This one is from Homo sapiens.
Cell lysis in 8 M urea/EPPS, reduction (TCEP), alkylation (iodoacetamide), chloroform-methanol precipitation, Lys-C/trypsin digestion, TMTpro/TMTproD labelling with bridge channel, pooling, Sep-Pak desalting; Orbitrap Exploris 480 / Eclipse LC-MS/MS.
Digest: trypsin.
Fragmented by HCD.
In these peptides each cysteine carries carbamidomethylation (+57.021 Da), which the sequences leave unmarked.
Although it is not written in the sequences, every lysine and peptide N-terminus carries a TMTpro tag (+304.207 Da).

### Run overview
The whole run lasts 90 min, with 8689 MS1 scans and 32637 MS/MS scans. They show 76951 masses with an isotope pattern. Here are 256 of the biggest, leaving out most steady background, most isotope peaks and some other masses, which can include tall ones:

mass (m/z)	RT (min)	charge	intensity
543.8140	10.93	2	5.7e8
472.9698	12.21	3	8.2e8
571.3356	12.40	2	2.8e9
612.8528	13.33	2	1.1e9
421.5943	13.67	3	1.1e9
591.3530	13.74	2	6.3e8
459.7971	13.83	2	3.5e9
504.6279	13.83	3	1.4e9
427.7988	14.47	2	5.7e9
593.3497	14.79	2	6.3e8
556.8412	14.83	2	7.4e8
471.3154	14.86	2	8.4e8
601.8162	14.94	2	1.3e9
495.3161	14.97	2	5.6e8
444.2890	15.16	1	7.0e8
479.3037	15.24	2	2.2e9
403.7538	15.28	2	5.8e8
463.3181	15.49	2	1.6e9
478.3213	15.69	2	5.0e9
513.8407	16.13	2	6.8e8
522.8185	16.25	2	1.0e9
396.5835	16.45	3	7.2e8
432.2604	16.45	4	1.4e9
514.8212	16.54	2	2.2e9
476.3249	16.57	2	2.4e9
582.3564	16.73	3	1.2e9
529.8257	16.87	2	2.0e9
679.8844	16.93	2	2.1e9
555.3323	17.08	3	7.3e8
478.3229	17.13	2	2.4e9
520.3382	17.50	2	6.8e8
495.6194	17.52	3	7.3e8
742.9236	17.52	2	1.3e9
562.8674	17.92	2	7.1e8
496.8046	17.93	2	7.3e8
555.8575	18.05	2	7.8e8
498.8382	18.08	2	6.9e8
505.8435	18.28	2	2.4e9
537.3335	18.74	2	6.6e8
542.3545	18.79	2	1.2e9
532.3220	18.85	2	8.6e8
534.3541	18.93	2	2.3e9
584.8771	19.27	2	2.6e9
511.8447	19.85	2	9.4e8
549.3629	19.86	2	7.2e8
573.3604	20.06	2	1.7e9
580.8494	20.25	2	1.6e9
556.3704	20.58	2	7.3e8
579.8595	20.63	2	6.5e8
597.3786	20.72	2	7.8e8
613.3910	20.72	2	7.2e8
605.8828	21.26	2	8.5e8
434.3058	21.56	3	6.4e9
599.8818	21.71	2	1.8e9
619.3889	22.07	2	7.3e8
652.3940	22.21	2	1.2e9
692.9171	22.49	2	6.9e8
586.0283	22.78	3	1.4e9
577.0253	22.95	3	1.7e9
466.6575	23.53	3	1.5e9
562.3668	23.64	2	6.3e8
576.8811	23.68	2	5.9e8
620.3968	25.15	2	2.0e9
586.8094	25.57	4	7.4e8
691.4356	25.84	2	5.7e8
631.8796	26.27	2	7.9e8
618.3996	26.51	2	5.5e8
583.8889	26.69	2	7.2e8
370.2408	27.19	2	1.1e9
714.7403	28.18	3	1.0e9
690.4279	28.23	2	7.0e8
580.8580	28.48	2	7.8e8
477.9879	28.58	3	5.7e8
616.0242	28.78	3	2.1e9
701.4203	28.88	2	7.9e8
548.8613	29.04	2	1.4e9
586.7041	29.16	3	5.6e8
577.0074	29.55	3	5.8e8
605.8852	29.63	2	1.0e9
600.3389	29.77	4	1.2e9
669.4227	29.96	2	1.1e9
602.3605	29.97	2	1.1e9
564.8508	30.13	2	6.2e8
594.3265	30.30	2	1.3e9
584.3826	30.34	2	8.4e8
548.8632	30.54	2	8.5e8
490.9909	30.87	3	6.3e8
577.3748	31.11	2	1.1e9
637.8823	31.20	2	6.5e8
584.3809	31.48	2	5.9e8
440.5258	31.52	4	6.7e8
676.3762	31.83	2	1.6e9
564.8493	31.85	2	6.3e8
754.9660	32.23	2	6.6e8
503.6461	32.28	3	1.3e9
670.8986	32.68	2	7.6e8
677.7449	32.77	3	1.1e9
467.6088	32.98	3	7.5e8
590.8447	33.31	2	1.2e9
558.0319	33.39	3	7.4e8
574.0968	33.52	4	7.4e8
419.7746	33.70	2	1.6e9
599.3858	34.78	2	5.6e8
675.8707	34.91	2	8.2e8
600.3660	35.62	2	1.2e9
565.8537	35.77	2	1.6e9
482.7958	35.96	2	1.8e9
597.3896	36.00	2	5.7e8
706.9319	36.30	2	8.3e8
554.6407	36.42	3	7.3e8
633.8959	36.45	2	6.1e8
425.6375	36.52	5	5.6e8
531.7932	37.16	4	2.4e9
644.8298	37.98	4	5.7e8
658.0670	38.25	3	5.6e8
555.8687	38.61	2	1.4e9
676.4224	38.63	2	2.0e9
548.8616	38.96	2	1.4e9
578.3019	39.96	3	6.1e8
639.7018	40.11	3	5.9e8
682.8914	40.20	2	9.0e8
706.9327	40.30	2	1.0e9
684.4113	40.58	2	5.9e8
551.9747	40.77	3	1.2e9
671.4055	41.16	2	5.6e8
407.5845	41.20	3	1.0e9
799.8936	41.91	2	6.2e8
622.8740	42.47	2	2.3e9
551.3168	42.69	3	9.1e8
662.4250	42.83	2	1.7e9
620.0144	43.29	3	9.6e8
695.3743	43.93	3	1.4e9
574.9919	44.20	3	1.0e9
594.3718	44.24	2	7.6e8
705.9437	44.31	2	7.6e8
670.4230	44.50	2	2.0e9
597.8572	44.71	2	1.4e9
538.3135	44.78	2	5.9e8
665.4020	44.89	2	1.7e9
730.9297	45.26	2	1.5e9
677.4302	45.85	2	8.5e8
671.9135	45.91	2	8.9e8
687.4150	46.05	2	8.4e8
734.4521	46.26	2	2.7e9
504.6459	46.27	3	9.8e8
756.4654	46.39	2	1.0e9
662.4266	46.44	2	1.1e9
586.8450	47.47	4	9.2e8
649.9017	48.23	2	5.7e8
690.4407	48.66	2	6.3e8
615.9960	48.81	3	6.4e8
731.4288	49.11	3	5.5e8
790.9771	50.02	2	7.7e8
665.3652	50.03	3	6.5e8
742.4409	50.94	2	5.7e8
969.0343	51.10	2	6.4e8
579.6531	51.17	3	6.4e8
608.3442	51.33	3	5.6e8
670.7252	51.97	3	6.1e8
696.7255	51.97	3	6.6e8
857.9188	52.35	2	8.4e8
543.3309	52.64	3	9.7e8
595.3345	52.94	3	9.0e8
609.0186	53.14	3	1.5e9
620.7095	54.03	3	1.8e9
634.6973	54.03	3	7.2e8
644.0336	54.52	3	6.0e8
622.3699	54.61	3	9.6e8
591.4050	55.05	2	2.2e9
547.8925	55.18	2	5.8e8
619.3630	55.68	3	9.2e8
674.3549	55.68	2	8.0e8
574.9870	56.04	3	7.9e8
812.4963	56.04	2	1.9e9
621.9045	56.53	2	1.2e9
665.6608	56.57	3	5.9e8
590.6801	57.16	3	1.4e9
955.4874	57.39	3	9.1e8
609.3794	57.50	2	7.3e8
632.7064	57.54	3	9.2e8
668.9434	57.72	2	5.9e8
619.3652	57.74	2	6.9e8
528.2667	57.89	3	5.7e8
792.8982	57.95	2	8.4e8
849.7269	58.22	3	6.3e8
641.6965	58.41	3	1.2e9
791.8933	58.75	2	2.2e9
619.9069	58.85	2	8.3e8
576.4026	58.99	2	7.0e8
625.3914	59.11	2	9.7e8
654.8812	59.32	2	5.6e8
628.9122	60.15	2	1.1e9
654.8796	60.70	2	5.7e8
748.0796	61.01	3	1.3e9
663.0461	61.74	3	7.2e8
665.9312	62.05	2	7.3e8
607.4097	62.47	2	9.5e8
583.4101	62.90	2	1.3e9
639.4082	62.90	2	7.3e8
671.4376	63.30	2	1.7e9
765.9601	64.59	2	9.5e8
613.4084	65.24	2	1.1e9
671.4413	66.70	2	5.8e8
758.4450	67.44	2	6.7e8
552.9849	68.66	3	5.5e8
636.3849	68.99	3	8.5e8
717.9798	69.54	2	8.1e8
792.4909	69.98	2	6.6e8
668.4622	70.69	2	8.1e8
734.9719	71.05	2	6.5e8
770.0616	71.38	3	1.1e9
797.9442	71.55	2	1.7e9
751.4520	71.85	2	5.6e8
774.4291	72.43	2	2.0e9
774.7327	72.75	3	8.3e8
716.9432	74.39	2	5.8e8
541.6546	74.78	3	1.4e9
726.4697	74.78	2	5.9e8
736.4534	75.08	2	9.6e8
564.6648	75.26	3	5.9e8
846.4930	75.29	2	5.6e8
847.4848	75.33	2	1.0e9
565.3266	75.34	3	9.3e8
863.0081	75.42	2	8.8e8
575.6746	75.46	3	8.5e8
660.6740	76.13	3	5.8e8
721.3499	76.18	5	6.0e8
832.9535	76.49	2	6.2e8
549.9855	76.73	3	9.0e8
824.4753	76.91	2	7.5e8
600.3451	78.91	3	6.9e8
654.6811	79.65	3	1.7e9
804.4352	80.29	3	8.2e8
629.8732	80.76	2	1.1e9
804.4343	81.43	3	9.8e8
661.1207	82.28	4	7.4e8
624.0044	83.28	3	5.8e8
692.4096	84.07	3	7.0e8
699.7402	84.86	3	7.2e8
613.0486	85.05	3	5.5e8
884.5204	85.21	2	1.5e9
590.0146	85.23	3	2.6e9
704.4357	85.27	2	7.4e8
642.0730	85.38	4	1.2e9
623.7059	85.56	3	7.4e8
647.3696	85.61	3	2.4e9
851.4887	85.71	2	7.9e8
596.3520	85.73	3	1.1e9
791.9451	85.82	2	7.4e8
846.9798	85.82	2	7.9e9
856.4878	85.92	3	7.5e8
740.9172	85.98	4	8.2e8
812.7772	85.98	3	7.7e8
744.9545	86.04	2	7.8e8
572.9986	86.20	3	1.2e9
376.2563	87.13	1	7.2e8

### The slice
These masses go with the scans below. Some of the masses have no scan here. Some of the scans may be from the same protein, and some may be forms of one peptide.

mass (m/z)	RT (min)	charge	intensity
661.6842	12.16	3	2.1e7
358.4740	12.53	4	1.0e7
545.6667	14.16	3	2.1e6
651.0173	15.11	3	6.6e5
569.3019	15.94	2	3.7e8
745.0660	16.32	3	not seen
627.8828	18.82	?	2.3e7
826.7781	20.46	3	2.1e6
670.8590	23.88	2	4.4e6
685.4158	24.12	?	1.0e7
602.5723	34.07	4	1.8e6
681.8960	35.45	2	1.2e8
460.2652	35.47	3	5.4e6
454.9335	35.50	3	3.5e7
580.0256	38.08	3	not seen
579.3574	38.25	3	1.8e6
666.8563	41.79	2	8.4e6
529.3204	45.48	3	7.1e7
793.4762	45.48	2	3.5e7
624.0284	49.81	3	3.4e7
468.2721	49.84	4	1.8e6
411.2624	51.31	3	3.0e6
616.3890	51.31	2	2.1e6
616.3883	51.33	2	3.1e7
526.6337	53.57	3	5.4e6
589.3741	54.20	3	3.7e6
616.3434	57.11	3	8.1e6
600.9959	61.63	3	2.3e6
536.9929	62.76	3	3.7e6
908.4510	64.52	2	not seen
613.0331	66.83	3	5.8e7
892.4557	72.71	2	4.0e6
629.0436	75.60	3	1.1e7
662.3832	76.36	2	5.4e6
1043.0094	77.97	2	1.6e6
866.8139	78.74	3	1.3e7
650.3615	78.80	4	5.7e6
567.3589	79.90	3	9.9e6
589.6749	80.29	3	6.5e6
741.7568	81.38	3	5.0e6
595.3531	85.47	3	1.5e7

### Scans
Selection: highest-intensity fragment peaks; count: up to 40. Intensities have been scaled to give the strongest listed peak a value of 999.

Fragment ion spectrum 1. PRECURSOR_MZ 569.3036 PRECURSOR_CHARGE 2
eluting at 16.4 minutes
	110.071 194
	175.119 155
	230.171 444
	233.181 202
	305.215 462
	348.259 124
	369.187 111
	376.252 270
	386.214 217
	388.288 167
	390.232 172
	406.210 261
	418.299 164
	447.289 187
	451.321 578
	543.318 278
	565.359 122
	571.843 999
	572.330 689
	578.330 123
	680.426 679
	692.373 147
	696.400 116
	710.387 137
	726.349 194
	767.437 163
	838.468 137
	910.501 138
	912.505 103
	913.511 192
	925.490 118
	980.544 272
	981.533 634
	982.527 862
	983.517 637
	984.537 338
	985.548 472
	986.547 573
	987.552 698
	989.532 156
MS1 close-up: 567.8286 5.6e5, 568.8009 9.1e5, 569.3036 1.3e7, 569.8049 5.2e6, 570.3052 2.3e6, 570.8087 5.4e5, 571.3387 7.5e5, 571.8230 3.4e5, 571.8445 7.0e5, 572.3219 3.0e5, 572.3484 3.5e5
Peak annotations: -
Potential peptides: unassigned

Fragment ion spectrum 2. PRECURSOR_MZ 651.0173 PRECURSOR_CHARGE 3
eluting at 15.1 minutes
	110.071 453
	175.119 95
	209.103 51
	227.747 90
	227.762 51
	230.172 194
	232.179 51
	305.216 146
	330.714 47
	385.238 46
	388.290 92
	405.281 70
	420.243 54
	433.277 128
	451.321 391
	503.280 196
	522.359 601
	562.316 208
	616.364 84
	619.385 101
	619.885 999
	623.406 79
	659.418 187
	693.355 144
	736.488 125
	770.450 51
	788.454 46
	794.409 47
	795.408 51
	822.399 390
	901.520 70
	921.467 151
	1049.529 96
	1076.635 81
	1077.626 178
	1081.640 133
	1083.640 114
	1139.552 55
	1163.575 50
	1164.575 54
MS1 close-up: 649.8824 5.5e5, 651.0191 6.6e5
Peak annotations: 451.32 [y(1)], 522.36 [y(2)], 659.42 [y(3)], 901.52 [y(5)], 433.28 [b(1)], 562.32 [b(2)], 693.36 [b(3)], 822.40 [b(4)], 921.47 [b(5)], 1049.53 [b(6)], 1163.58 [b(7)], 770.45 [y(4)-NH3], 405.28 [a(1)], 794.41 [a(4)], 209.10 [int(HA)], 110.07 [Imm-H], 305.22 [cleaved tag], 795.41 [a(4) isotope], 1164.58 [b(7) isotope]
Potential peptides:
* QEMEVQNQHAK isolated at M+1 99%

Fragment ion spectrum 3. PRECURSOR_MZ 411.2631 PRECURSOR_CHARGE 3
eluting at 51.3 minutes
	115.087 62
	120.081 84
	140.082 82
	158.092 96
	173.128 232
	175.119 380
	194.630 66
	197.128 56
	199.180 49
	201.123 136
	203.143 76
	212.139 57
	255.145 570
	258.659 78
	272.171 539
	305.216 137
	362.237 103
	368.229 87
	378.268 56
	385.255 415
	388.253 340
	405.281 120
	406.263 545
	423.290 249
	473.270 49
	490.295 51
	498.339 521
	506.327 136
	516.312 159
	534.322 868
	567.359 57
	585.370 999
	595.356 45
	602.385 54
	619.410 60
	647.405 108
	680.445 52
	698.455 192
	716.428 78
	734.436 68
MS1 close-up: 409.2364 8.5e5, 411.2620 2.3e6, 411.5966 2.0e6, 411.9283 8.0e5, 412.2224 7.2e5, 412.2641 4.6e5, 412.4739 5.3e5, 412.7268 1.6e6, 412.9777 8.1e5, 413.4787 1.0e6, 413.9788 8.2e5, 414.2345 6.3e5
Peak annotations: 175.12 [y(1)], 272.17 [y(2)], 385.26 [y(3)], 498.34 [y(4)], 585.37 [y(5)], 698.46 [y(6)], 406.26 [b(1)], 534.32 [b(2)], 647.41 [b(3)], 734.44 [b(4)], 158.09 [y(1)-NH3], 255.15 [y(2)-NH3], 368.23 [y(3)-NH3], 567.36 [y(5)-H2O], 680.45 [y(6)-H2O], 516.31 [b(2)-H2O], 716.43 [b(4)-H2O], 378.27 [a(1)], 506.33 [a(2)], 619.41 [a(3)], 173.13 [int(LS-CO)], 201.12 [int(LS)], 305.22 [cleaved tag]
Potential peptides:
* TQLSLLPR 99%

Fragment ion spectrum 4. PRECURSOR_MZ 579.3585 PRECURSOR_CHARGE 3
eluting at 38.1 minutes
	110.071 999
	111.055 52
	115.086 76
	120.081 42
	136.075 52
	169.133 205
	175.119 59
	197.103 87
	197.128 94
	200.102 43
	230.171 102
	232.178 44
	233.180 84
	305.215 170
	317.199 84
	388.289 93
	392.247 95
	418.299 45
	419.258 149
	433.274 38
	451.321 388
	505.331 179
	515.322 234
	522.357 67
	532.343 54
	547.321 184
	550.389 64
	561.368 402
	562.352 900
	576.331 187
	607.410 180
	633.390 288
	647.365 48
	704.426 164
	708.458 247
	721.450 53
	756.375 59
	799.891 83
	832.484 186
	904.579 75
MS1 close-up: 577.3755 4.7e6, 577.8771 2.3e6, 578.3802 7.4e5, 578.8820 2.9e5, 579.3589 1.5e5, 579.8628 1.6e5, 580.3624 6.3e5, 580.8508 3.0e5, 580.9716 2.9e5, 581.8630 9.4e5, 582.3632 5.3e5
Peak annotations: 451.32 [y(1)], 550.39 [y(2)], 607.41 [y(3)], 708.46 [y(4)], 904.58 [y(6)], 392.25 [b(1)], 505.33 [b(2)], 633.39 [b(3)], 704.43 [b(4)], 832.48 [b(5)], 305.22 [cleaved tag]
Potential peptides:
* SLQAQPVTGVK 99%

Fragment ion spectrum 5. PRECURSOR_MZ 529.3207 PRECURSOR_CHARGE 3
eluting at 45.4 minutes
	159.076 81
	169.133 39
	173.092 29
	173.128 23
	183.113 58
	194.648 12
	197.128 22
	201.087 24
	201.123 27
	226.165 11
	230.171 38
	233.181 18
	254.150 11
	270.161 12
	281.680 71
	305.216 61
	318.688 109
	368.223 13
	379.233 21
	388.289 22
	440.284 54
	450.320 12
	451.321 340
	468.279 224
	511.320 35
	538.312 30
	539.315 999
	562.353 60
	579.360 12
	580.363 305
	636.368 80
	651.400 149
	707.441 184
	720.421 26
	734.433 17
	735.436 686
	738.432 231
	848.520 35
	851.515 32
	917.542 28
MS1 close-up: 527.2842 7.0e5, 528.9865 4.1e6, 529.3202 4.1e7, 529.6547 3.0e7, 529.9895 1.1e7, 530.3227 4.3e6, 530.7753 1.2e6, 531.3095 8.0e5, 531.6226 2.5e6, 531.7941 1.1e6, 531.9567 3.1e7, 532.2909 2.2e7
Peak annotations: 451.32 [y(1)], 226.17 [y(1)++], 580.36 [y(2)], 651.40 [y(3)], 738.43 [y(4)], 851.52 [y(5)], 468.28 [b(1)], 539.32 [b(2)], 636.37 [b(3)], 735.44 [b(4)], 848.52 [b(5)], 562.35 [y(2)-H2O], 281.68 [y(2)-H2O++], 720.42 [y(4)-H2O], 917.54 [b(6)-H2O], 440.28 [a(1)], 511.32 [a(2)], 707.44 [a(4)], 159.08 [int(SA)], 169.13 [int(PV-CO)], 173.09 [int(AE-CO)], 173.13 [int(IS-CO)], 183.11 [int(IS-H2O)], 197.13 [int(PV)], 201.09 [int(AE)], 201.12 [int(IS)], 305.22 [cleaved tag]
Potential peptides:
* YAPVISAEK 99%

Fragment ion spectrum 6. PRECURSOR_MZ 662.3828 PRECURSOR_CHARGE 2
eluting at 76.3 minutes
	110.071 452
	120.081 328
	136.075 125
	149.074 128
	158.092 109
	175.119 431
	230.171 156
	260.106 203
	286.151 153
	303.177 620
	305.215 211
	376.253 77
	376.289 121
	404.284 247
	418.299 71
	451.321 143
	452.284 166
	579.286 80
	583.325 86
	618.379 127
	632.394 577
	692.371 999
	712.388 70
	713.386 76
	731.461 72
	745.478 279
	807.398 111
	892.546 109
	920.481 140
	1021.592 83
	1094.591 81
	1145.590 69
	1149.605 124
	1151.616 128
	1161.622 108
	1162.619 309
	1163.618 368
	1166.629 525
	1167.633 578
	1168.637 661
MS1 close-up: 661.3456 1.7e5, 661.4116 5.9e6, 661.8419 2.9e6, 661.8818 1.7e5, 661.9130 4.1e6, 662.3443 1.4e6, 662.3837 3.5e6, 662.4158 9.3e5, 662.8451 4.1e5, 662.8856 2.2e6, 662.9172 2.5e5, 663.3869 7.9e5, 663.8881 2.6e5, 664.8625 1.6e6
Peak annotations: 175.12 [y(1)], 303.18 [y(2)], 579.29 [y(4)], 692.37 [y(5)], 807.40 [y(6)], 920.48 [y(7)], 404.28 [b(1)], 632.39 [b(3)], 745.48 [b(4)], 892.55 [b(5)], 1021.59 [b(6)], 158.09 [y(1)-NH3], 286.15 [y(2)-NH3], 376.29 [a(1)], 120.08 [Imm-F], 305.22 [cleaved tag]
Potential peptides:
* VLDIFEQR 99%

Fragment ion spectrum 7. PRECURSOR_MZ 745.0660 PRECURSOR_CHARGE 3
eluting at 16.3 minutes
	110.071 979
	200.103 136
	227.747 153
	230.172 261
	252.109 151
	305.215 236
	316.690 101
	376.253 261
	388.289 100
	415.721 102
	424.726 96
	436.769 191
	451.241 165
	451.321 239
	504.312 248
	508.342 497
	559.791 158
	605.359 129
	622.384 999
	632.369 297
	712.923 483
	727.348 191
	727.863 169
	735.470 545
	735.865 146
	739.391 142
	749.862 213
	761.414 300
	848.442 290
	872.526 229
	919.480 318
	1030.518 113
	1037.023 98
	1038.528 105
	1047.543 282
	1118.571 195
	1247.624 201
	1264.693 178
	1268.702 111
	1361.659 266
Peak annotations: 451.32 [y(1)], 508.34 [y(2)], 622.38 [y(3)], 735.47 [y(4)], 872.53 [y(5)], 436.77 [y(5)++], 376.25 [b(1)], 504.31 [b(2)], 632.37 [b(3)], 761.41 [b(4)], 848.44 [b(5)], 919.48 [b(6)], 1047.54 [b(7)], 1118.57 [b(8)], 1247.62 [b(9)], 1361.66 [b(10)], 749.86 [b(11)++], 605.36 [y(3)-NH3], 1030.52 [b(7)-NH3], 739.39 [parent-NH3+++], 200.10 [int(AQ)], 252.11 [int(NH)], 110.07 [Imm-H], 305.22 [cleaved tag]
Potential peptides:
* AQQESAQAENHLNGK 99%

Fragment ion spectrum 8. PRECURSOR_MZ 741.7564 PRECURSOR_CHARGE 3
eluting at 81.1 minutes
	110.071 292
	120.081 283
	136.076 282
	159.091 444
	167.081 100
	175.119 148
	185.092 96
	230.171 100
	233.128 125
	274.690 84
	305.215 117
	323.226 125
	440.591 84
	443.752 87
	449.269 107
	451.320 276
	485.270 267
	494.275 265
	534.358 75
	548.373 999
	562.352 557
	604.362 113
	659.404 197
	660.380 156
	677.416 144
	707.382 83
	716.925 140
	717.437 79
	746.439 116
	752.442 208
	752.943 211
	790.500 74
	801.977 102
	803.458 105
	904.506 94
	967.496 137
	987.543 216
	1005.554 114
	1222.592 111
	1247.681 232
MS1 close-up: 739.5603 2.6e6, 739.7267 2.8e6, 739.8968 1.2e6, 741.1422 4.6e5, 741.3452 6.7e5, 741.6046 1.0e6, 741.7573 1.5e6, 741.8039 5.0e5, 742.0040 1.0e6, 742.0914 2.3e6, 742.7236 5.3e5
Peak annotations: 451.32 [y(1)], 548.37 [y(2)], 274.69 [y(2)++], 677.42 [y(3)], 790.50 [y(4)], 660.38 [y(8)++], 449.27 [b(2)], 562.35 [b(3)], 659.40 [b(4)], 746.44 [b(5)], 803.46 [b(6)], 904.51 [b(7)], 1005.55 [b(8)], 1247.68 [b(10)], 987.54 [b(8)-H2O], 534.36 [a(3)], 167.08 [int(PS-H2O)], 185.09 [int(PS)], 159.09 [Imm-W], 305.22 [cleaved tag]
Potential peptides:
* GSLPSGTTIEWLEPK 99%

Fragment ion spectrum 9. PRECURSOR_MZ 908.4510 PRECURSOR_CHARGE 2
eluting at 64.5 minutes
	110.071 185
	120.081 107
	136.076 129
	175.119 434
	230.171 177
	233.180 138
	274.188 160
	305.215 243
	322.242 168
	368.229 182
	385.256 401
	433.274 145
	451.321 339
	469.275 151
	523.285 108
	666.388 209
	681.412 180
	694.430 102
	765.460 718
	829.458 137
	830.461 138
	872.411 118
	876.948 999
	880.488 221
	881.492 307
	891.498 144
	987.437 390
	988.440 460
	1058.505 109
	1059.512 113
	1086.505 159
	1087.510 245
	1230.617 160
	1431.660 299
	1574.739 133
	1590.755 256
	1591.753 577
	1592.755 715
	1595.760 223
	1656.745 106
Peak annotations: 175.12 [y(1)], 385.26 [y(3)], 829.46 [y(7)], 1059.51 [y(9)], 523.29 [b(1)], 872.41 [b(4)], 987.44 [b(5)], 1086.51 [b(6)], 368.23 [y(3)-NH3], 469.28 [y(4)-NH3], 666.39 [y(6)-CH4SO], 765.46 [y(7)-CH4SO], 880.49 [y(8)-CH4SO], 1058.51 [a(6)], 120.08 [Imm-F], 305.22 [cleaved tag], 830.46 [y(7) isotope], 988.44 [b(5) isotope]
Potential peptides:
* W[+31.9898]SFDDVPM[+15.9949]TPLR 85%

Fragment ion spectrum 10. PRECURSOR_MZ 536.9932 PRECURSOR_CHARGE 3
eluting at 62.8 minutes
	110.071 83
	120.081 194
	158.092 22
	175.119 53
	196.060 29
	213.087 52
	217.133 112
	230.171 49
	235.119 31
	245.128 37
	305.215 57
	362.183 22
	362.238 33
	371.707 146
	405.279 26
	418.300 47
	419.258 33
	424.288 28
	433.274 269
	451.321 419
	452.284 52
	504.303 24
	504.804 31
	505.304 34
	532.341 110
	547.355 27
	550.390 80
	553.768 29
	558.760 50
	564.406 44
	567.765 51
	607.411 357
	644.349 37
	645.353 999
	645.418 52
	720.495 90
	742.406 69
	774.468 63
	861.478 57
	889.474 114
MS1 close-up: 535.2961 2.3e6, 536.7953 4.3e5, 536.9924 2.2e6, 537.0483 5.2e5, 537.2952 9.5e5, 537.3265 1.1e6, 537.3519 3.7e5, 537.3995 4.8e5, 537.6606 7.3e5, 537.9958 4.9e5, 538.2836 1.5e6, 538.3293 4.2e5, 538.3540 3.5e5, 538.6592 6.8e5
Peak annotations: 451.32 [y(1)], 550.39 [y(2)], 607.41 [y(3)], 720.50 [y(4)], 362.24 [b(1)], 433.27 [b(2)], 645.35 [b(4)], 742.41 [b(5)], 889.47 [b(6)], 405.28 [a(2)], 861.48 [a(6)], 213.09 [int(PD)], 217.13 [int(PF-CO)], 245.13 [int(PF)], 120.08 [Imm-F], 305.22 [cleaved tag]
Potential peptides:
* GAPDPFLGVK 99%

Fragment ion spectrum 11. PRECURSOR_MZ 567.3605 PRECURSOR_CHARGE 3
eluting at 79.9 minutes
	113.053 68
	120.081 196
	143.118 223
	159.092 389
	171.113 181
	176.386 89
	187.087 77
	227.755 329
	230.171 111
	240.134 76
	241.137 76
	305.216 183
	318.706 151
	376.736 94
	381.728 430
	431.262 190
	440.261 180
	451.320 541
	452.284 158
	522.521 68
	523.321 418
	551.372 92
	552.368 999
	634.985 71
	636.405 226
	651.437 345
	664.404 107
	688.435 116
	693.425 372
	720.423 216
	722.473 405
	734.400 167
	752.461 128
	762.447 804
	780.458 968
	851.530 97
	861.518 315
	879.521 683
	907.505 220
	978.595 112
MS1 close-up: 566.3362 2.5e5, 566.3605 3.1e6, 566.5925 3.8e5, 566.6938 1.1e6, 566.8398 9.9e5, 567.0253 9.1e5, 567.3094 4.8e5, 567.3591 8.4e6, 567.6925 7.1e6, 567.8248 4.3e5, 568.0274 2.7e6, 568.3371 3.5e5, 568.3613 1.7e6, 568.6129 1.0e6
Peak annotations: 451.32 [y(1)], 552.37 [y(2)], 651.44 [y(3)], 722.47 [y(4)], 452.28 [b(1)], 523.32 [b(2)], 636.41 [b(3)], 693.43 [b(4)], 780.46 [b(5)], 879.52 [b(6)], 978.60 [b(7)], 762.45 [b(5)-H2O], 861.52 [b(6)-H2O], 752.46 [a(5)], 851.53 [a(6)], 143.12 [int(LG-CO)], 171.11 [int(LG)], 120.08 [Imm-F], 305.22 [cleaved tag]
Potential peptides:
* FALGSVVAVTK 99%

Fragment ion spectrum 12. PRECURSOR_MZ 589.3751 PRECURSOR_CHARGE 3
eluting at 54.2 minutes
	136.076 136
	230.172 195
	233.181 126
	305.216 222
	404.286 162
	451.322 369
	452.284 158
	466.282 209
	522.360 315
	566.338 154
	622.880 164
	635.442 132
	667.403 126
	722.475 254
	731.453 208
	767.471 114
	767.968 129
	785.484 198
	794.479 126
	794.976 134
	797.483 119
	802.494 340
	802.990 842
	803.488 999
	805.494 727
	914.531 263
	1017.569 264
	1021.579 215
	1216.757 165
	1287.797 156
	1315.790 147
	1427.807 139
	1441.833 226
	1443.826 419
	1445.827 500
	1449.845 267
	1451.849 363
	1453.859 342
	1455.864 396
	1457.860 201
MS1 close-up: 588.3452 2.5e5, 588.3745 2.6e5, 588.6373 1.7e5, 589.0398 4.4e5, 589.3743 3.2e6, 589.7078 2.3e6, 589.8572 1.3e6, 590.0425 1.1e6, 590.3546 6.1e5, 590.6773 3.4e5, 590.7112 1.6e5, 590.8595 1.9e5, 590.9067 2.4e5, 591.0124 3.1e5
Peak annotations: 451.32 [y(1)], 522.36 [y(2)], 635.44 [y(3)], 722.48 [y(4)], 404.29 [b(1)], 466.28 [b(5)++], 566.34 [b(7)++], 622.88 [b(8)++], 1315.79 [b(9)], 785.48 [b(4)-NH3], 914.53 [b(5)-NH3], 1287.80 [a(9)], 305.22 [cleaved tag]
Potential peptides:
* VLREEISLAK 99%

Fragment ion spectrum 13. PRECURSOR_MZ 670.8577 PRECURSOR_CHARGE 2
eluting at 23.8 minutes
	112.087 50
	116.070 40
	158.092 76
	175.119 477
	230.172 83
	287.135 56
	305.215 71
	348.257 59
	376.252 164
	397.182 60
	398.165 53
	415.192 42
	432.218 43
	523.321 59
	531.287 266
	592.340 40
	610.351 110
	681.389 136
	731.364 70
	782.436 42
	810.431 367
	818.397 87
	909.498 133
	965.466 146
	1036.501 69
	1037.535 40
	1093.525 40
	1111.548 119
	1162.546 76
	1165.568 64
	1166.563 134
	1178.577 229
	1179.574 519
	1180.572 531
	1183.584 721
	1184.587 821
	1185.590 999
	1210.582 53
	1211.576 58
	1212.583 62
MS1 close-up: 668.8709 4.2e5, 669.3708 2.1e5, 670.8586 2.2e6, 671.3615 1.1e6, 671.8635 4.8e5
Peak annotations: 175.12 [y(1)], 432.22 [y(3)], 531.29 [y(4)], 731.36 [y(6)], 818.40 [y(7)], 965.47 [y(8)], 376.25 [b(1)], 523.32 [b(2)], 610.35 [b(3)], 681.39 [b(4)], 810.43 [b(5)], 909.50 [b(6)], 158.09 [y(1)-NH3], 287.14 [y(2)-NH3], 415.19 [y(3)-NH3], 592.34 [b(3)-H2O], 348.26 [a(1)], 782.44 [a(5)], 112.09 [Imm-R-NH3], 305.22 [cleaved tag]
Potential peptides:
* AFSAEVQER 99%

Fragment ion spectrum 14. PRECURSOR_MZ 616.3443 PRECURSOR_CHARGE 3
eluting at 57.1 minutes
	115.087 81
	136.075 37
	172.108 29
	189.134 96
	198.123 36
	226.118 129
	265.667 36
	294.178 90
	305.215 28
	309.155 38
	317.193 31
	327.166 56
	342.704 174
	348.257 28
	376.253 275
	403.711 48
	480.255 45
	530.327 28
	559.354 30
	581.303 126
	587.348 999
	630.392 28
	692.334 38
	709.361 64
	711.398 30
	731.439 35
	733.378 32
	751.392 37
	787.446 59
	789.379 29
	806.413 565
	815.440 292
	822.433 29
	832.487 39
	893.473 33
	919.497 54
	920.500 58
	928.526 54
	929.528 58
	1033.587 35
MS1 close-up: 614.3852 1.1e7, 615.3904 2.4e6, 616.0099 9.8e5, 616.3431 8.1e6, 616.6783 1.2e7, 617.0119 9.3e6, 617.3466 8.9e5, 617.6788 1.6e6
Peak annotations: 189.13 [y(1)], 317.19 [y(3)], 480.26 [y(4)], 581.30 [y(5)], 709.36 [y(6)], 806.41 [y(7)], 403.71 [y(7)++], 919.50 [y(8)], 376.25 [b(1)], 530.33 [b(3)], 587.35 [b(4)], 815.44 [b(6)], 928.53 [b(7)], 172.11 [y(1)-NH3], 692.33 [y(6)-NH3], 348.26 [a(1)], 559.35 [a(4)], 787.45 [a(6)], 198.12 [int(PQ-CO)], 226.12 [int(PQ)], 309.16 [int(PGGP)], 327.17 [int(PQT)], 136.08 [Imm-Y], 305.22 [cleaved tag], 920.50 [y(8) isotope], 929.53 [b(7) isotope]
Potential peptides:
* APGGPMLLPQTYGAR[+14.0157] 90%

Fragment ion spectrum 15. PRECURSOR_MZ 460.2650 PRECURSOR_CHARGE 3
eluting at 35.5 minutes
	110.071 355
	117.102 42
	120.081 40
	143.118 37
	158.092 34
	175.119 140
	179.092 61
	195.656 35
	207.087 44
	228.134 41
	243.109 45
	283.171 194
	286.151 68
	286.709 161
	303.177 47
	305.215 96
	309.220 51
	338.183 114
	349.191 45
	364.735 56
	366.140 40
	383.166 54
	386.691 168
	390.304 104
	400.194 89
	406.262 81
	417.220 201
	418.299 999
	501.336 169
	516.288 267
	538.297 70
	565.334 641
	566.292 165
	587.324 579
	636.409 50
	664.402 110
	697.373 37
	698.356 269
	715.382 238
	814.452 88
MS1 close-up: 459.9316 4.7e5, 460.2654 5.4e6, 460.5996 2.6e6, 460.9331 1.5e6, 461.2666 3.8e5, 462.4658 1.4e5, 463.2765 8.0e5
Peak annotations: 175.12 [y(1)], 303.18 [y(2)], 417.22 [y(3)], 516.29 [y(4)], 587.32 [y(5)], 715.38 [y(6)], 814.45 [y(7)], 418.30 [b(1)], 565.33 [b(2)], 664.40 [b(3)], 158.09 [y(1)-NH3], 286.15 [y(2)-NH3], 400.19 [y(3)-NH3], 698.36 [y(6)-NH3], 501.34 [b(2)-CH4SO], 390.30 [a(1)], 636.41 [a(3)], 228.13 [int(VQ)], 243.11 [int(NQ)], 305.22 [cleaved tag]
Potential peptides:
* LM[+15.9949]VQAVNQR 99%

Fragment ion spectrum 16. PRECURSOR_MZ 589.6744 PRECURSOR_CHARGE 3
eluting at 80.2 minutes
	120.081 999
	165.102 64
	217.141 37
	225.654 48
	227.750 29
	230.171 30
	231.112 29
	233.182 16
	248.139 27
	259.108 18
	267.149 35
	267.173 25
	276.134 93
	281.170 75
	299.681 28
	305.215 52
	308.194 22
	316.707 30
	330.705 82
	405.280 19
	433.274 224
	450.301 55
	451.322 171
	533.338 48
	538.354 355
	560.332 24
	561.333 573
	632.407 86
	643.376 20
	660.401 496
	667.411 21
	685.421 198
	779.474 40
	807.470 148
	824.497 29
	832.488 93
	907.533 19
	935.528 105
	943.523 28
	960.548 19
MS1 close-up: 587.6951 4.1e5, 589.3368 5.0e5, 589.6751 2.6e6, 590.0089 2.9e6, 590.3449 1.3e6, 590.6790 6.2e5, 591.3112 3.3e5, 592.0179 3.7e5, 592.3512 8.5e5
Peak annotations: 451.32 [y(1)], 538.35 [y(2)], 685.42 [y(3)], 832.49 [y(4)], 960.55 [y(5)], 433.27 [b(1)], 561.33 [b(2)], 660.40 [b(3)], 807.47 [b(4)], 935.53 [b(5)], 667.41 [y(3)-H2O], 943.52 [y(5)-NH3], 643.38 [b(3)-NH3], 405.28 [a(1)], 533.34 [a(2)], 632.41 [a(3)], 779.47 [a(4)], 907.53 [a(5)], 248.14 [int(FQ-CO)], 276.13 [int(FQ)], 120.08 [Imm-F], 305.22 [cleaved tag]
Potential peptides:
* QQVFQFFSK 99%

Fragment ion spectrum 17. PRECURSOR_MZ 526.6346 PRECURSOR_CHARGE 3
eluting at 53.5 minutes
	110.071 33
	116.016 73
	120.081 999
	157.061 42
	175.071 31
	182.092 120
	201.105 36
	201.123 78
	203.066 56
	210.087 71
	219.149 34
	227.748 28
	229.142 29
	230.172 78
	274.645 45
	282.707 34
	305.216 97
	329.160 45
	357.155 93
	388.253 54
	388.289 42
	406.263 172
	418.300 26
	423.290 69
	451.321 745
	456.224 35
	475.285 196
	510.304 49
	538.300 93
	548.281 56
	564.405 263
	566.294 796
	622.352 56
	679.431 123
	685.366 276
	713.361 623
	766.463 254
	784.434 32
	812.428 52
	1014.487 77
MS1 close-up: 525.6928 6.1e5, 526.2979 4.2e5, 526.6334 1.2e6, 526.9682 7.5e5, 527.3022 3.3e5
Peak annotations: 451.32 [y(1)], 564.41 [y(2)], 282.71 [y(2)++], 679.43 [y(3)], 766.46 [y(4)], 406.26 [b(1)], 566.29 [b(2)], 713.36 [b(3)], 812.43 [b(4)], 1014.49 [b(6)], 548.28 [b(2)-H2O], 538.30 [a(2)], 685.37 [a(3)], 784.43 [a(4)], 175.07 [int(SD-CO)], 203.07 [int(SD)], 120.08 [Imm-F], 305.22 [cleaved tag]
Potential peptides:
* TCFVSDLK 99%

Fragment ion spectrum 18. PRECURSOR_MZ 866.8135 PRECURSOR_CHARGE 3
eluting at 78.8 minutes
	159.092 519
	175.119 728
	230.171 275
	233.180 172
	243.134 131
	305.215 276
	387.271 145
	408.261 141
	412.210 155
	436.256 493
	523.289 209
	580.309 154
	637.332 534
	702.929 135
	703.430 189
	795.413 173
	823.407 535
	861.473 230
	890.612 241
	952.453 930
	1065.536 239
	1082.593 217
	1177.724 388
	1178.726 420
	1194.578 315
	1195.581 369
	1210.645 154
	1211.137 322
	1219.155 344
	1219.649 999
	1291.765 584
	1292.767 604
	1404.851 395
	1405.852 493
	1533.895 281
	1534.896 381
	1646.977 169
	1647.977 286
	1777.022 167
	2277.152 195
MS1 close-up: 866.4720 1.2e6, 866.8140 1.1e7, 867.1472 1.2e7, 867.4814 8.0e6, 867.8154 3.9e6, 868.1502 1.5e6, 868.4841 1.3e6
Peak annotations: 175.12 [y(1)], 387.27 [y(3)], 890.61 [y(5)], 1177.72 [y(8)], 1291.77 [y(9)], 1404.85 [y(10)], 702.93 [y(10)++], 1533.90 [y(11)], 1646.98 [y(12)], 436.26 [b(1)], 523.29 [b(2)], 580.31 [b(3)], 637.33 [b(4)], 823.41 [b(5)], 952.45 [b(6)], 1065.54 [b(7)], 1194.58 [b(8)], 408.26 [a(1)], 795.41 [a(5)], 243.13 [int(EL)], 159.09 [Imm-W], 305.22 [cleaved tag], 703.43 [y(10)++ isotope], 1178.73 [y(8) isotope], 1195.58 [b(8) isotope], 1292.77 [y(9) isotope], 1405.85 [y(10) isotope], 1534.90 [y(11) isotope], 1647.98 [y(12) isotope]
Potential peptides:
* MSGGWELELNGTEAKLVR 99%

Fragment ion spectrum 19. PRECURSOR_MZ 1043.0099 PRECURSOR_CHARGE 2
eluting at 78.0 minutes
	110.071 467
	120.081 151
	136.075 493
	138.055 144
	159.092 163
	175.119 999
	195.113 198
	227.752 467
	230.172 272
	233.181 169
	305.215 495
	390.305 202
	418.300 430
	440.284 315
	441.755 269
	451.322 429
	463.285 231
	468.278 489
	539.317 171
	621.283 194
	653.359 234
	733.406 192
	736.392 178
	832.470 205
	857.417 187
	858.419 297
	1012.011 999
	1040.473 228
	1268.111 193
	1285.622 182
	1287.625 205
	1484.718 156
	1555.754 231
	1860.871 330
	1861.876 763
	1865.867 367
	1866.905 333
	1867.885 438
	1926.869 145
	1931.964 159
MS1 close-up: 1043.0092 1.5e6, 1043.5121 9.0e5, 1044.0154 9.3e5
Peak annotations: 175.12 [y(1)], 857.42 [y(6)], 1285.62 [y(9)], 468.28 [b(1)], 539.32 [b(2)], 653.36 [b(3)], 736.39 [b(4)-CH4SO], 440.28 [a(1)], 136.08 [Imm-Y], 159.09 [Imm-W], 305.22 [cleaved tag]
Potential peptides:
* YANM[+15.9949]WLEYYNLER 99%

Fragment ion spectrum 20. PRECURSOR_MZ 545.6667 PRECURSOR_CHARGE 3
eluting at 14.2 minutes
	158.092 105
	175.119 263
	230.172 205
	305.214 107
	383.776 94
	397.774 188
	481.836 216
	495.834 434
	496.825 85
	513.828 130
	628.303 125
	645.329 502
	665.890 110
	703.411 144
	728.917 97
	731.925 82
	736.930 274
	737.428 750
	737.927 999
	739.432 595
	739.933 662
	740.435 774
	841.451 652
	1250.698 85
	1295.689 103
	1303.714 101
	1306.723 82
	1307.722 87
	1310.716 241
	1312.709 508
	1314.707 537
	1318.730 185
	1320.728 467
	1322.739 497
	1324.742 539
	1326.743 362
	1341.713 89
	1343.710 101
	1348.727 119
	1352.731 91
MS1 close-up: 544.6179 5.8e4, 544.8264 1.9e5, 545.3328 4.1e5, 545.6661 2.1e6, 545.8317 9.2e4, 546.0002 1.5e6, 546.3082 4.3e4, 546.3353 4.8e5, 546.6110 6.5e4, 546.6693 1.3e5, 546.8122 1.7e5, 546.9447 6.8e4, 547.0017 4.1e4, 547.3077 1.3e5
Peak annotations: 175.12 [y(1)], 645.33 [y(6)], 841.45 [y(8)], 397.77 [b(2)++], 495.83 [b(4)++], 158.09 [y(1)-NH3], 628.30 [y(6)-NH3], 305.21 [cleaved tag]
Potential peptides:
* GKPVPTQGSR 90%

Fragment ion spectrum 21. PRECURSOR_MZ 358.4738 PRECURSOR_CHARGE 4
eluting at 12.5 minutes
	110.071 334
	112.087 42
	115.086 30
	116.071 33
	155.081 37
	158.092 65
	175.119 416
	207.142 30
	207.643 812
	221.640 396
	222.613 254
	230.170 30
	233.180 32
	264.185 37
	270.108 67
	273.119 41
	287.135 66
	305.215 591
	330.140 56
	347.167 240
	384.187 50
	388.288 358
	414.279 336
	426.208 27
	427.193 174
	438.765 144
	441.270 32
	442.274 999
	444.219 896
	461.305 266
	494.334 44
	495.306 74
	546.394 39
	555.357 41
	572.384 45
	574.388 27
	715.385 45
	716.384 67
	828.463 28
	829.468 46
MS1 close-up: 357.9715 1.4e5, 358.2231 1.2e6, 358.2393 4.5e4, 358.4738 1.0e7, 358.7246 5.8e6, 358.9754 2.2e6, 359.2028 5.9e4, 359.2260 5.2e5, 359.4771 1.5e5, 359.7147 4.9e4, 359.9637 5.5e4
Peak annotations: 175.12 [y(1)], 347.17 [y(3)], 444.22 [y(4)], 222.61 [y(4)++], 438.77 [y(5)++], 495.31 [y(6)++], 442.27 [b(1)], 221.64 [b(1)++], 555.36 [b(2)], 494.33 [b(3)++], 158.09 [y(1)-NH3], 273.12 [y(2)-NH3], 330.14 [y(3)-NH3], 426.21 [y(4)-H2O], 427.19 [y(4)-NH3], 414.28 [a(1)], 155.08 [int(PG)], 270.11 [int(PGD)], 546.39 [int(LK)], 110.07 [Imm-H], 112.09 [Imm-R-NH3], 305.22 [cleaved tag]
Potential peptides:
* HLKPGDR 99%

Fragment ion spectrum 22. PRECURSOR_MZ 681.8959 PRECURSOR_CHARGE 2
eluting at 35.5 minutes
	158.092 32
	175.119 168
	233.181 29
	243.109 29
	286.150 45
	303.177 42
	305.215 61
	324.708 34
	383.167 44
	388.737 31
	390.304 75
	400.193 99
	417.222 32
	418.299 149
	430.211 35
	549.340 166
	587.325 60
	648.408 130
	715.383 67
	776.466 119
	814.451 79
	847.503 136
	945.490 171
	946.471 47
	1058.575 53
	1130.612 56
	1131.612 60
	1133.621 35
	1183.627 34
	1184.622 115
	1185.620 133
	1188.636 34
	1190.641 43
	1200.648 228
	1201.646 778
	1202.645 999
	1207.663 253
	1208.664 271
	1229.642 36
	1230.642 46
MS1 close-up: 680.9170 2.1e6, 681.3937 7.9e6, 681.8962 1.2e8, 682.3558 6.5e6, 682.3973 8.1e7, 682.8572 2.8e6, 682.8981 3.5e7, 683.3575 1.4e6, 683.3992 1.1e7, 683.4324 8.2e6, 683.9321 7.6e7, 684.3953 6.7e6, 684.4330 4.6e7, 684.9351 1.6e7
Compared with scan 15, the neutral mass is about 16.00 Da lighter. Recurring here: scan 15's b(1), y(1), y(2), y(3), y(5), y(6) and y(7). Shifted by that mass: that scan's b(2) to 549.34, b(3) to 648.41.
Peak annotations: 175.12 [y(1)], 303.18 [y(2)], 417.22 [y(3)], 587.33 [y(5)], 715.38 [y(6)], 814.45 [y(7)], 945.49 [y(8)], 418.30 [b(1)], 549.34 [b(2)], 648.41 [b(3)], 776.47 [b(4)], 847.50 [b(5)], 158.09 [y(1)-NH3], 286.15 [y(2)-NH3], 400.19 [y(3)-NH3], 390.30 [a(1)], 430.21 [int(MVQA)], 305.22 [cleaved tag]
Potential peptides:
* LMVQAVNQR 99%

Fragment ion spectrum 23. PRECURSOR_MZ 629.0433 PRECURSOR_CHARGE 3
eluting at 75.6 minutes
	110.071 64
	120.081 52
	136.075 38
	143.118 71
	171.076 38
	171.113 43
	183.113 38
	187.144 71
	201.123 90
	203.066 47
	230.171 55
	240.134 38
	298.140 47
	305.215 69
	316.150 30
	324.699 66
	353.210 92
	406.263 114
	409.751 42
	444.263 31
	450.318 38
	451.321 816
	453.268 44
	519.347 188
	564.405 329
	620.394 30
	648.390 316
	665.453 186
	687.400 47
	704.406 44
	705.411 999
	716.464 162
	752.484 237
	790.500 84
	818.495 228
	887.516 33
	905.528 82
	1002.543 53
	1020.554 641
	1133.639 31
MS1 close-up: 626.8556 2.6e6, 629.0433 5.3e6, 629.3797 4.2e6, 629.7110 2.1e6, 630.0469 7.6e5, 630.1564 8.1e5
Peak annotations: 451.32 [y(1)], 564.41 [y(2)], 665.45 [y(3)], 752.48 [y(4)], 406.26 [b(1)], 519.35 [b(2)], 648.39 [b(3)], 705.41 [b(4)], 818.50 [b(5)], 905.53 [b(6)], 1020.55 [b(7)], 1133.64 [b(8)], 687.40 [b(4)-H2O], 887.52 [b(6)-H2O], 1002.54 [b(7)-H2O], 620.39 [a(3)], 790.50 [a(5)], 143.12 [int(GL-CO)], 171.11 [int(GL)], 183.11 [int(LS-H2O)], 201.12 [int(LS)], 203.07 [int(SD)], 298.14 [int(LSD-H2O)], 316.15 [int(LSD)], 305.22 [cleaved tag]
Potential peptides:
* TLEGLSDLSTIK 99%

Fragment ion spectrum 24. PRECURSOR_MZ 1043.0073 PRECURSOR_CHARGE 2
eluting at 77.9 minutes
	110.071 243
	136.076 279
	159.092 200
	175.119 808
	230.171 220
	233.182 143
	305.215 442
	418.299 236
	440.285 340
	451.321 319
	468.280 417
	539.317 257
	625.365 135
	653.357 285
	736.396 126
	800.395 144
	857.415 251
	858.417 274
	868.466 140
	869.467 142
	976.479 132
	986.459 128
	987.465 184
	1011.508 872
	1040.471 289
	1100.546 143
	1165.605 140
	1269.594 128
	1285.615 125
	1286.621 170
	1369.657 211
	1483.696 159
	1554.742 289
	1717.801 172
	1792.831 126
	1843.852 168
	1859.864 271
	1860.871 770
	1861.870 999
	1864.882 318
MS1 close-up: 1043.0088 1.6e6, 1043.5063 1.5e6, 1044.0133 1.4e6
Same precursor as scan 19 and at about the same time. The peaks in common include scan 19's b(1), b(2), b(3), y(1), y(6) and y(9).
Peak annotations: 175.12 [y(1)], 857.42 [y(6)], 1285.62 [y(9)], 468.28 [b(1)], 539.32 [b(2)], 653.36 [b(3)], 800.40 [b(4)], 986.46 [b(5)], 1554.74 [b(9)], 736.40 [b(4)-CH4SO], 440.29 [a(1)], 625.37 [a(3)], 136.08 [Imm-Y], 159.09 [Imm-W], 305.22 [cleaved tag], 858.42 [y(6) isotope], 1286.62 [y(9) isotope]
Potential peptides:
* YANM[+15.9949]WLEYYNLER 99%

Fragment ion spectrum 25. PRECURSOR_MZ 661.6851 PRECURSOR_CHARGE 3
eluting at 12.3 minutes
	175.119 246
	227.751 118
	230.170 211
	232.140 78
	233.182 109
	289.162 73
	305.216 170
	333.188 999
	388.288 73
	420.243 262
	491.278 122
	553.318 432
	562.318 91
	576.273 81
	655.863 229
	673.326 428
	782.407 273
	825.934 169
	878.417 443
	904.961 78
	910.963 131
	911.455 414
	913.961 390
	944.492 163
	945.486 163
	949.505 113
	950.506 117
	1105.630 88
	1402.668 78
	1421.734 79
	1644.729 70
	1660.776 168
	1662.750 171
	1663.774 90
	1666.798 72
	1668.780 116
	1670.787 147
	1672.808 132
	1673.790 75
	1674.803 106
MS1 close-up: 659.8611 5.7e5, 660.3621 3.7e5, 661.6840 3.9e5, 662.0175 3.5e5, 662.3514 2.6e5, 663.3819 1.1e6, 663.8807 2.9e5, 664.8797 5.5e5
Peak annotations: 175.12 [y(1)], 232.14 [y(2)], 333.19 [y(3)], 576.27 [y(6)], 673.33 [y(7)], 1105.63 [y(8)], 553.32 [y(8)++], 1421.73 [y(12)], 782.41 [y(14)++], 420.24 [b(1)], 491.28 [b(2)], 562.32 [b(3)], 878.42 [b(7)], 655.86 [b(8)++], 825.93 [b(12)++], 904.96 [b(14)++], 305.22 [cleaved tag]
Potential peptides:
* DAAGSGDKPGADTGR 99%

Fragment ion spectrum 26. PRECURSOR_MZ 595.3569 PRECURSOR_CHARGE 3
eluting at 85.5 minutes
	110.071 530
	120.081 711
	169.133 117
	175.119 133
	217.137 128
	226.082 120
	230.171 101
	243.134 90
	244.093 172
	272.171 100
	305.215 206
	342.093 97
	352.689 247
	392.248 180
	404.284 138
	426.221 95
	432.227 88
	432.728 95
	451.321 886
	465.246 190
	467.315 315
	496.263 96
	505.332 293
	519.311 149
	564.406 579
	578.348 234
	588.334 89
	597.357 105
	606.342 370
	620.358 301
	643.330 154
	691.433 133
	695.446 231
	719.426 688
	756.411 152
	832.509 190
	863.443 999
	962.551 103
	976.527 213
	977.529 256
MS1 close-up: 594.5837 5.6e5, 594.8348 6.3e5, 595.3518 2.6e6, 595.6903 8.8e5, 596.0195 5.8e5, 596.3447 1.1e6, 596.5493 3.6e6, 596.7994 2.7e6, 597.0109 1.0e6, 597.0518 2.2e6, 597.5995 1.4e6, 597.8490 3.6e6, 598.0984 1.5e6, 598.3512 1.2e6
Peak annotations: 451.32 [y(1)], 564.41 [y(2)], 695.45 [y(3)], 392.25 [b(1)], 505.33 [b(2)], 620.36 [b(3)], 863.44 [b(5)], 976.53 [b(6)], 305.22 [cleaved tag], 977.53 [b(6) isotope]
Potential peptides:
* SLDQDLLMLK 99%

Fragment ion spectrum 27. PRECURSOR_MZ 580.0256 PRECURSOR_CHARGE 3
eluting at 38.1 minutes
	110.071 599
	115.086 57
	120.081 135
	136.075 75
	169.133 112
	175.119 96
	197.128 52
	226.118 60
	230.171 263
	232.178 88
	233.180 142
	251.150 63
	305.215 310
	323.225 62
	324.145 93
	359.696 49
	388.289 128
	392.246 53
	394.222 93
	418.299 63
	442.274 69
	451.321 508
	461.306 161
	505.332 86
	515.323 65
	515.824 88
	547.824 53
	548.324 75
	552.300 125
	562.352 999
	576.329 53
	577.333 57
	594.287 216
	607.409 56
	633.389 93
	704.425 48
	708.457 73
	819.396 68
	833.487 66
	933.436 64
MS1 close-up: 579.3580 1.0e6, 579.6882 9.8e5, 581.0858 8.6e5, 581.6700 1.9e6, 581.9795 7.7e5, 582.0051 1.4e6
Peak annotations: 451.32 [y(1)], 607.41 [y(3)], 708.46 [y(4)], 392.25 [b(1)], 505.33 [b(2)], 633.39 [b(3)], 704.43 [b(4)], 305.22 [cleaved tag]
Potential peptides:
* SLQAQPVTGVK isolated at M+2 99%

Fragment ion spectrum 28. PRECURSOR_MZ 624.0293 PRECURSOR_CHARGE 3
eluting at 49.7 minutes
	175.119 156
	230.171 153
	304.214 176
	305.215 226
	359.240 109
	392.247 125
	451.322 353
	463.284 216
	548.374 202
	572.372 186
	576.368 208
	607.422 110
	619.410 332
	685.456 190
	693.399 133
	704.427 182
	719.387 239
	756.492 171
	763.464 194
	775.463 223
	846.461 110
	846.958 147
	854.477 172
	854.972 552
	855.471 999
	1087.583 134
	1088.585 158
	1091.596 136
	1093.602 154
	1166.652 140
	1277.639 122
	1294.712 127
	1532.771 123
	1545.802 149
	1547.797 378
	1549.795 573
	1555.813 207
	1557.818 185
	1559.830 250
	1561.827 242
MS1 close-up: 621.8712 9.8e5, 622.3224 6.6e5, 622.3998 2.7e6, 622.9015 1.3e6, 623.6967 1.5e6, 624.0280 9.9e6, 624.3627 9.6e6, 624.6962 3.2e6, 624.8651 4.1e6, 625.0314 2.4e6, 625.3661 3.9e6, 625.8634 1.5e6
Peak annotations: 451.32 [y(1)], 607.42 [y(2)], 304.21 [y(2)++], 1166.65 [y(7)], 1294.71 [y(8)], 392.25 [b(1)], 463.28 [b(2)], 576.37 [b(3)], 704.43 [b(4)], 775.46 [b(5)], 548.37 [a(3)], 305.22 [cleaved tag]
Potential peptides:
* SALQALEMDRK 99%

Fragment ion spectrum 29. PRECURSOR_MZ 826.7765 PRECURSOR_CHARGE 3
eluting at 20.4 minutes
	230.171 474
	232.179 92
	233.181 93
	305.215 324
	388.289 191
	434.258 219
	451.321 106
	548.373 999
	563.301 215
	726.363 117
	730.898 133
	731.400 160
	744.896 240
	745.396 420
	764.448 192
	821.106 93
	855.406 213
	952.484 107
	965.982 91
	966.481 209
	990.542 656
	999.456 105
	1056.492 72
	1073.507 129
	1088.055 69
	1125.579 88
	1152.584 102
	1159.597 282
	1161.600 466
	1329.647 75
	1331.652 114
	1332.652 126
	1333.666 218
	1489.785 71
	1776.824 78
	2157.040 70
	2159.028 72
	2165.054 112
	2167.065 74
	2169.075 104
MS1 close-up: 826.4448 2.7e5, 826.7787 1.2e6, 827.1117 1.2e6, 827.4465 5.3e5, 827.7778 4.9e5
Peak annotations: 451.32 [y(1)], 548.37 [y(2)], 764.45 [y(4)], 990.54 [y(6)], 434.26 [b(1)], 563.30 [b(2)], 726.36 [b(3)], 855.41 [b(4)], 999.46 [b(6)], 744.90 [b(8)++], 965.98 [b(12)++], 821.11 [parent-NH3+++], 305.22 [cleaved tag], 745.40 [b(8)++ isotope]
Potential peptides:
* EEYEGSGKPESEPK 99%

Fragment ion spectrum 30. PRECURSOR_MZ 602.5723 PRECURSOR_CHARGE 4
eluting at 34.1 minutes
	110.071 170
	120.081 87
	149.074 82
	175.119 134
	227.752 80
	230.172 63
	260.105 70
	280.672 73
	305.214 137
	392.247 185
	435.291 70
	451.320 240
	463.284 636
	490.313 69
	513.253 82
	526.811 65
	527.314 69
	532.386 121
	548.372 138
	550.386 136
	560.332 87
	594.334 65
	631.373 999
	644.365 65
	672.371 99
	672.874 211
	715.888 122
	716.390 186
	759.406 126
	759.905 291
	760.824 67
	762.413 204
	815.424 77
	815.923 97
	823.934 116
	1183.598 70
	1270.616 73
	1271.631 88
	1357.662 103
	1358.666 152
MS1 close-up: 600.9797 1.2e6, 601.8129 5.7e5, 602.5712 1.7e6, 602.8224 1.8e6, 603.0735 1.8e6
Peak annotations: 451.32 [y(1)], 548.37 [y(2)], 526.81 [y(6)++], 672.37 [y(9)++], 715.89 [y(10)++], 759.41 [y(11)++], 392.25 [b(1)], 463.28 [b(2)], 560.33 [b(3)], 631.37 [b(4)], 762.41 [b(5)], 435.29 [a(2)], 260.11 [int(MQ)], 120.08 [Imm-F], 305.21 [cleaved tag], 527.31 [y(6)++ isotope], 716.39 [y(10)++ isotope]
Potential peptides:
* SAPAMQSSGSFNYARPK 99%

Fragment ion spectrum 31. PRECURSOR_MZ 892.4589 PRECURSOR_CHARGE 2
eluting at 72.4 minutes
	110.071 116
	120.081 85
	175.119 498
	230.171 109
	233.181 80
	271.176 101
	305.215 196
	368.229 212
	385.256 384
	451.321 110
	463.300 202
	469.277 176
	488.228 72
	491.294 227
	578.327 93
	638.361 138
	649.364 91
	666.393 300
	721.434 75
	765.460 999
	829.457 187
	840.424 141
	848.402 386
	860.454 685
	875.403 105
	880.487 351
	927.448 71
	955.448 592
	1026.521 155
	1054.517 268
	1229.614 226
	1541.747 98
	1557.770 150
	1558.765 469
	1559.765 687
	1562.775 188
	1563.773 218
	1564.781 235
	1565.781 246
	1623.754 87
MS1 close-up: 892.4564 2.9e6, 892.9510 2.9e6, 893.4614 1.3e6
Against scan 9, this peptide measures about 31.98 Da lighter. The peaks in common include that scan's y(1), y(3) and y(7). Shifted by that mass: that scan's b(1) to 491.29, b(4) to 840.42, b(5) to 955.45, b(6) to 1054.52.
Peak annotations: 175.12 [y(1)], 385.26 [y(3)], 829.46 [y(7)], 491.29 [b(1)], 578.33 [b(2)], 840.42 [b(4)], 955.45 [b(5)], 1054.52 [b(6)], 271.18 [y(2)-NH3], 368.23 [y(3)-NH3], 469.28 [y(4)-NH3], 666.39 [y(6)-CH4SO], 765.46 [y(7)-CH4SO], 880.49 [y(8)-CH4SO], 1229.61 [y(11)-CH4SO], 463.30 [a(1)], 927.45 [a(5)], 1026.52 [a(6)], 860.45 [parent-CH4SO++], 120.08 [Imm-F], 305.22 [cleaved tag]
Potential peptides:
* WSFDDVPM[+15.9949]TPLR 99%

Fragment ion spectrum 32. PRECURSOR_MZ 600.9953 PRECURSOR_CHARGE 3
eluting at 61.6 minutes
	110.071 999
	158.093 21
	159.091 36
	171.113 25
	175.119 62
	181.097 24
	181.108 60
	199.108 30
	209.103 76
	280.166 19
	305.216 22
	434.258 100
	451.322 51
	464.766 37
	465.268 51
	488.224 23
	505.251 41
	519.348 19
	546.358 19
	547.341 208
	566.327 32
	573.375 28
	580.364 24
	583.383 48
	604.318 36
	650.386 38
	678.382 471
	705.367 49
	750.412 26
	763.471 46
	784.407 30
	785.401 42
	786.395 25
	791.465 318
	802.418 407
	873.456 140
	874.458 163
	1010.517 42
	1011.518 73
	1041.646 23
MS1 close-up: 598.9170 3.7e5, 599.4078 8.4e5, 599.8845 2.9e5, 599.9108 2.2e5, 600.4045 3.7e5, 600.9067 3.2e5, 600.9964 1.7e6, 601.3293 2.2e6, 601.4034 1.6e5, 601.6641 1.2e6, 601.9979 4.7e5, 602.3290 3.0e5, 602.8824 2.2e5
Peak annotations: 175.12 [y(1)], 505.25 [y(4)], 604.32 [y(5)], 705.37 [y(6)], 802.42 [y(7)], 873.46 [y(8)], 1010.52 [y(9)], 434.26 [b(1)], 547.34 [b(2)], 678.38 [b(3)], 791.47 [b(4)], 464.77 [b(5)++], 158.09 [y(1)-NH3], 488.22 [y(4)-NH3], 784.41 [y(7)-H2O], 785.40 [y(7)-NH3], 519.35 [a(2)], 650.39 [a(3)], 763.47 [a(4)], 171.11 [int(PT-CO)], 181.10 [int(PT-H2O)], 181.11 [int(HA-CO)], 199.11 [int(PT)], 209.10 [int(HA)], 110.07 [Imm-H], 159.09 [Imm-W], 305.22 [cleaved tag]
Potential peptides:
* ELMIHAPTVSGWR 99%

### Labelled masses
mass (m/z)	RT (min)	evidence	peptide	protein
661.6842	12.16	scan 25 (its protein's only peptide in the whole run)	DAAGSGDKPGADTGR	MRPL53 (rests on one peptide)
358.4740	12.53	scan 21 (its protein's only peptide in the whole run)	HLKPGDR	SORD (rests on one peptide)
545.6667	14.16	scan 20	GKPVPTQGSR	CNP
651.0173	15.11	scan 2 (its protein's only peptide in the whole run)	QEMEVQNQHAK isolated at M+1	NBN (rests on one peptide)
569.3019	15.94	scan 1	unknown	-
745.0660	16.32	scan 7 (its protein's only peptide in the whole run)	AQQESAQAENHLNGK	IFT43 (rests on one peptide)
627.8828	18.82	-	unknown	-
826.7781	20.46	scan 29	EEYEGSGKPESEPK	ARHGEF40
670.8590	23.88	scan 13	AFSAEVQER	ARHGEF40
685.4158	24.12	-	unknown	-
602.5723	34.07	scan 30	SAPAMQSSGSFNYARPK	PALLD
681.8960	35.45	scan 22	LMVQAVNQR	PALLD
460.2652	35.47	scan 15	LM[+15.9949]VQAVNQR	PALLD
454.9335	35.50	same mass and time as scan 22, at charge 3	LMVQAVNQR	PALLD
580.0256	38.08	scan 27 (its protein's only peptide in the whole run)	SLQAQPVTGVK isolated at M+2	ADGRA3 (rests on one peptide)
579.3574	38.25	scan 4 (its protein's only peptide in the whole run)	SLQAQPVTGVK	ADGRA3 (rests on one peptide)
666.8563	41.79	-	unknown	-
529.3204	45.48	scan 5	YAPVISAEK	TUBA1A (or a close relative)
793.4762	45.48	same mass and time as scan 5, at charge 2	YAPVISAEK	TUBA1A (or a close relative)
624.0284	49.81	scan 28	SALQALEMDRK	SART3
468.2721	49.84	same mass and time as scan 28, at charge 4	SALQALEMDRK	SART3
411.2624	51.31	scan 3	TQLSLLPR	SART3
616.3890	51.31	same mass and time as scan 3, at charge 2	TQLSLLPR	SART3
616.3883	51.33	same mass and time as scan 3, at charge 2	TQLSLLPR	SART3
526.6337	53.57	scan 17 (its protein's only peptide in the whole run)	TCFVSDLK	ACTR10 (rests on one peptide)
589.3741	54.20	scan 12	VLREEISLAK	DIDO1
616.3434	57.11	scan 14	APGGPMLLPQTYGAR[+14.0157]	SART3
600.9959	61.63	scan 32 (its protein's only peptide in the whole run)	ELMIHAPTVSGWR	CEP104 (rests on one peptide)
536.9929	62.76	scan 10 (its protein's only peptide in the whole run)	GAPDPFLGVK	CHPF2 (rests on one peptide)
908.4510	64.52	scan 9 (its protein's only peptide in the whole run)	W[+31.9898]SFDDVPM[+15.9949]TPLR	BCCIP (rests on one peptide)
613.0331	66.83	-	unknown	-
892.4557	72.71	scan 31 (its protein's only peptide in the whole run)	WSFDDVPM[+15.9949]TPLR	BCCIP (rests on one peptide)
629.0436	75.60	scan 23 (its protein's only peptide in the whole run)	TLEGLSDLSTIK	PIAS2 (rests on one peptide)
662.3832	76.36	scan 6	VLDIFEQR	ARHGEF40
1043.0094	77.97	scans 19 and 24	YANM[+15.9949]WLEYYNLER	SART3
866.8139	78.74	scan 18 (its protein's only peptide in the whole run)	MSGGWELELNGTEAKLVR	C1QBP (rests on one peptide)
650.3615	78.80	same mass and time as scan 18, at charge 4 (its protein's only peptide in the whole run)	MSGGWELELNGTEAKLVR	C1QBP (rests on one peptide)
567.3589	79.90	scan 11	FALGSVVAVTK	EXOSC10
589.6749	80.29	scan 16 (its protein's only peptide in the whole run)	QQVFQFFSK	FHIP2B (rests on one peptide)
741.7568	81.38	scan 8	GSLPSGTTIEWLEPK	OSBPL11
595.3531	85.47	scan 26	SLDQDLLMLK	OSBPL11

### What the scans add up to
- Scans 3, 14, 19, 24 and 28: 4 peptides of Spliceosome associated factor 3, U4/U6 recycling protein (SART3, Q15020). These scans cover residues 507-519, 758-768, 892-906 and 911-918 of its 963 residues.
- Scans 6, 13 and 29: 3 peptides of Rho guanine nucleotide exchange factor 40 (ARHGEF40, Q8TER5). These scans cover residues 433-446, 826-834 and 853-860 of its 1519 residues.
- Scans 8 and 26: 2 peptides of Oxysterol-binding protein-related protein 11 (OSBPL11, Q9BXB4). These scans cover residues 249-258 and 285-299 of its 747 residues.
- Scans 15, 22 and 30: 2 peptides of Palladin (PALLD, Q8WX93). These scans cover residues 719-735 and 1090-1098 of its 1383 residues.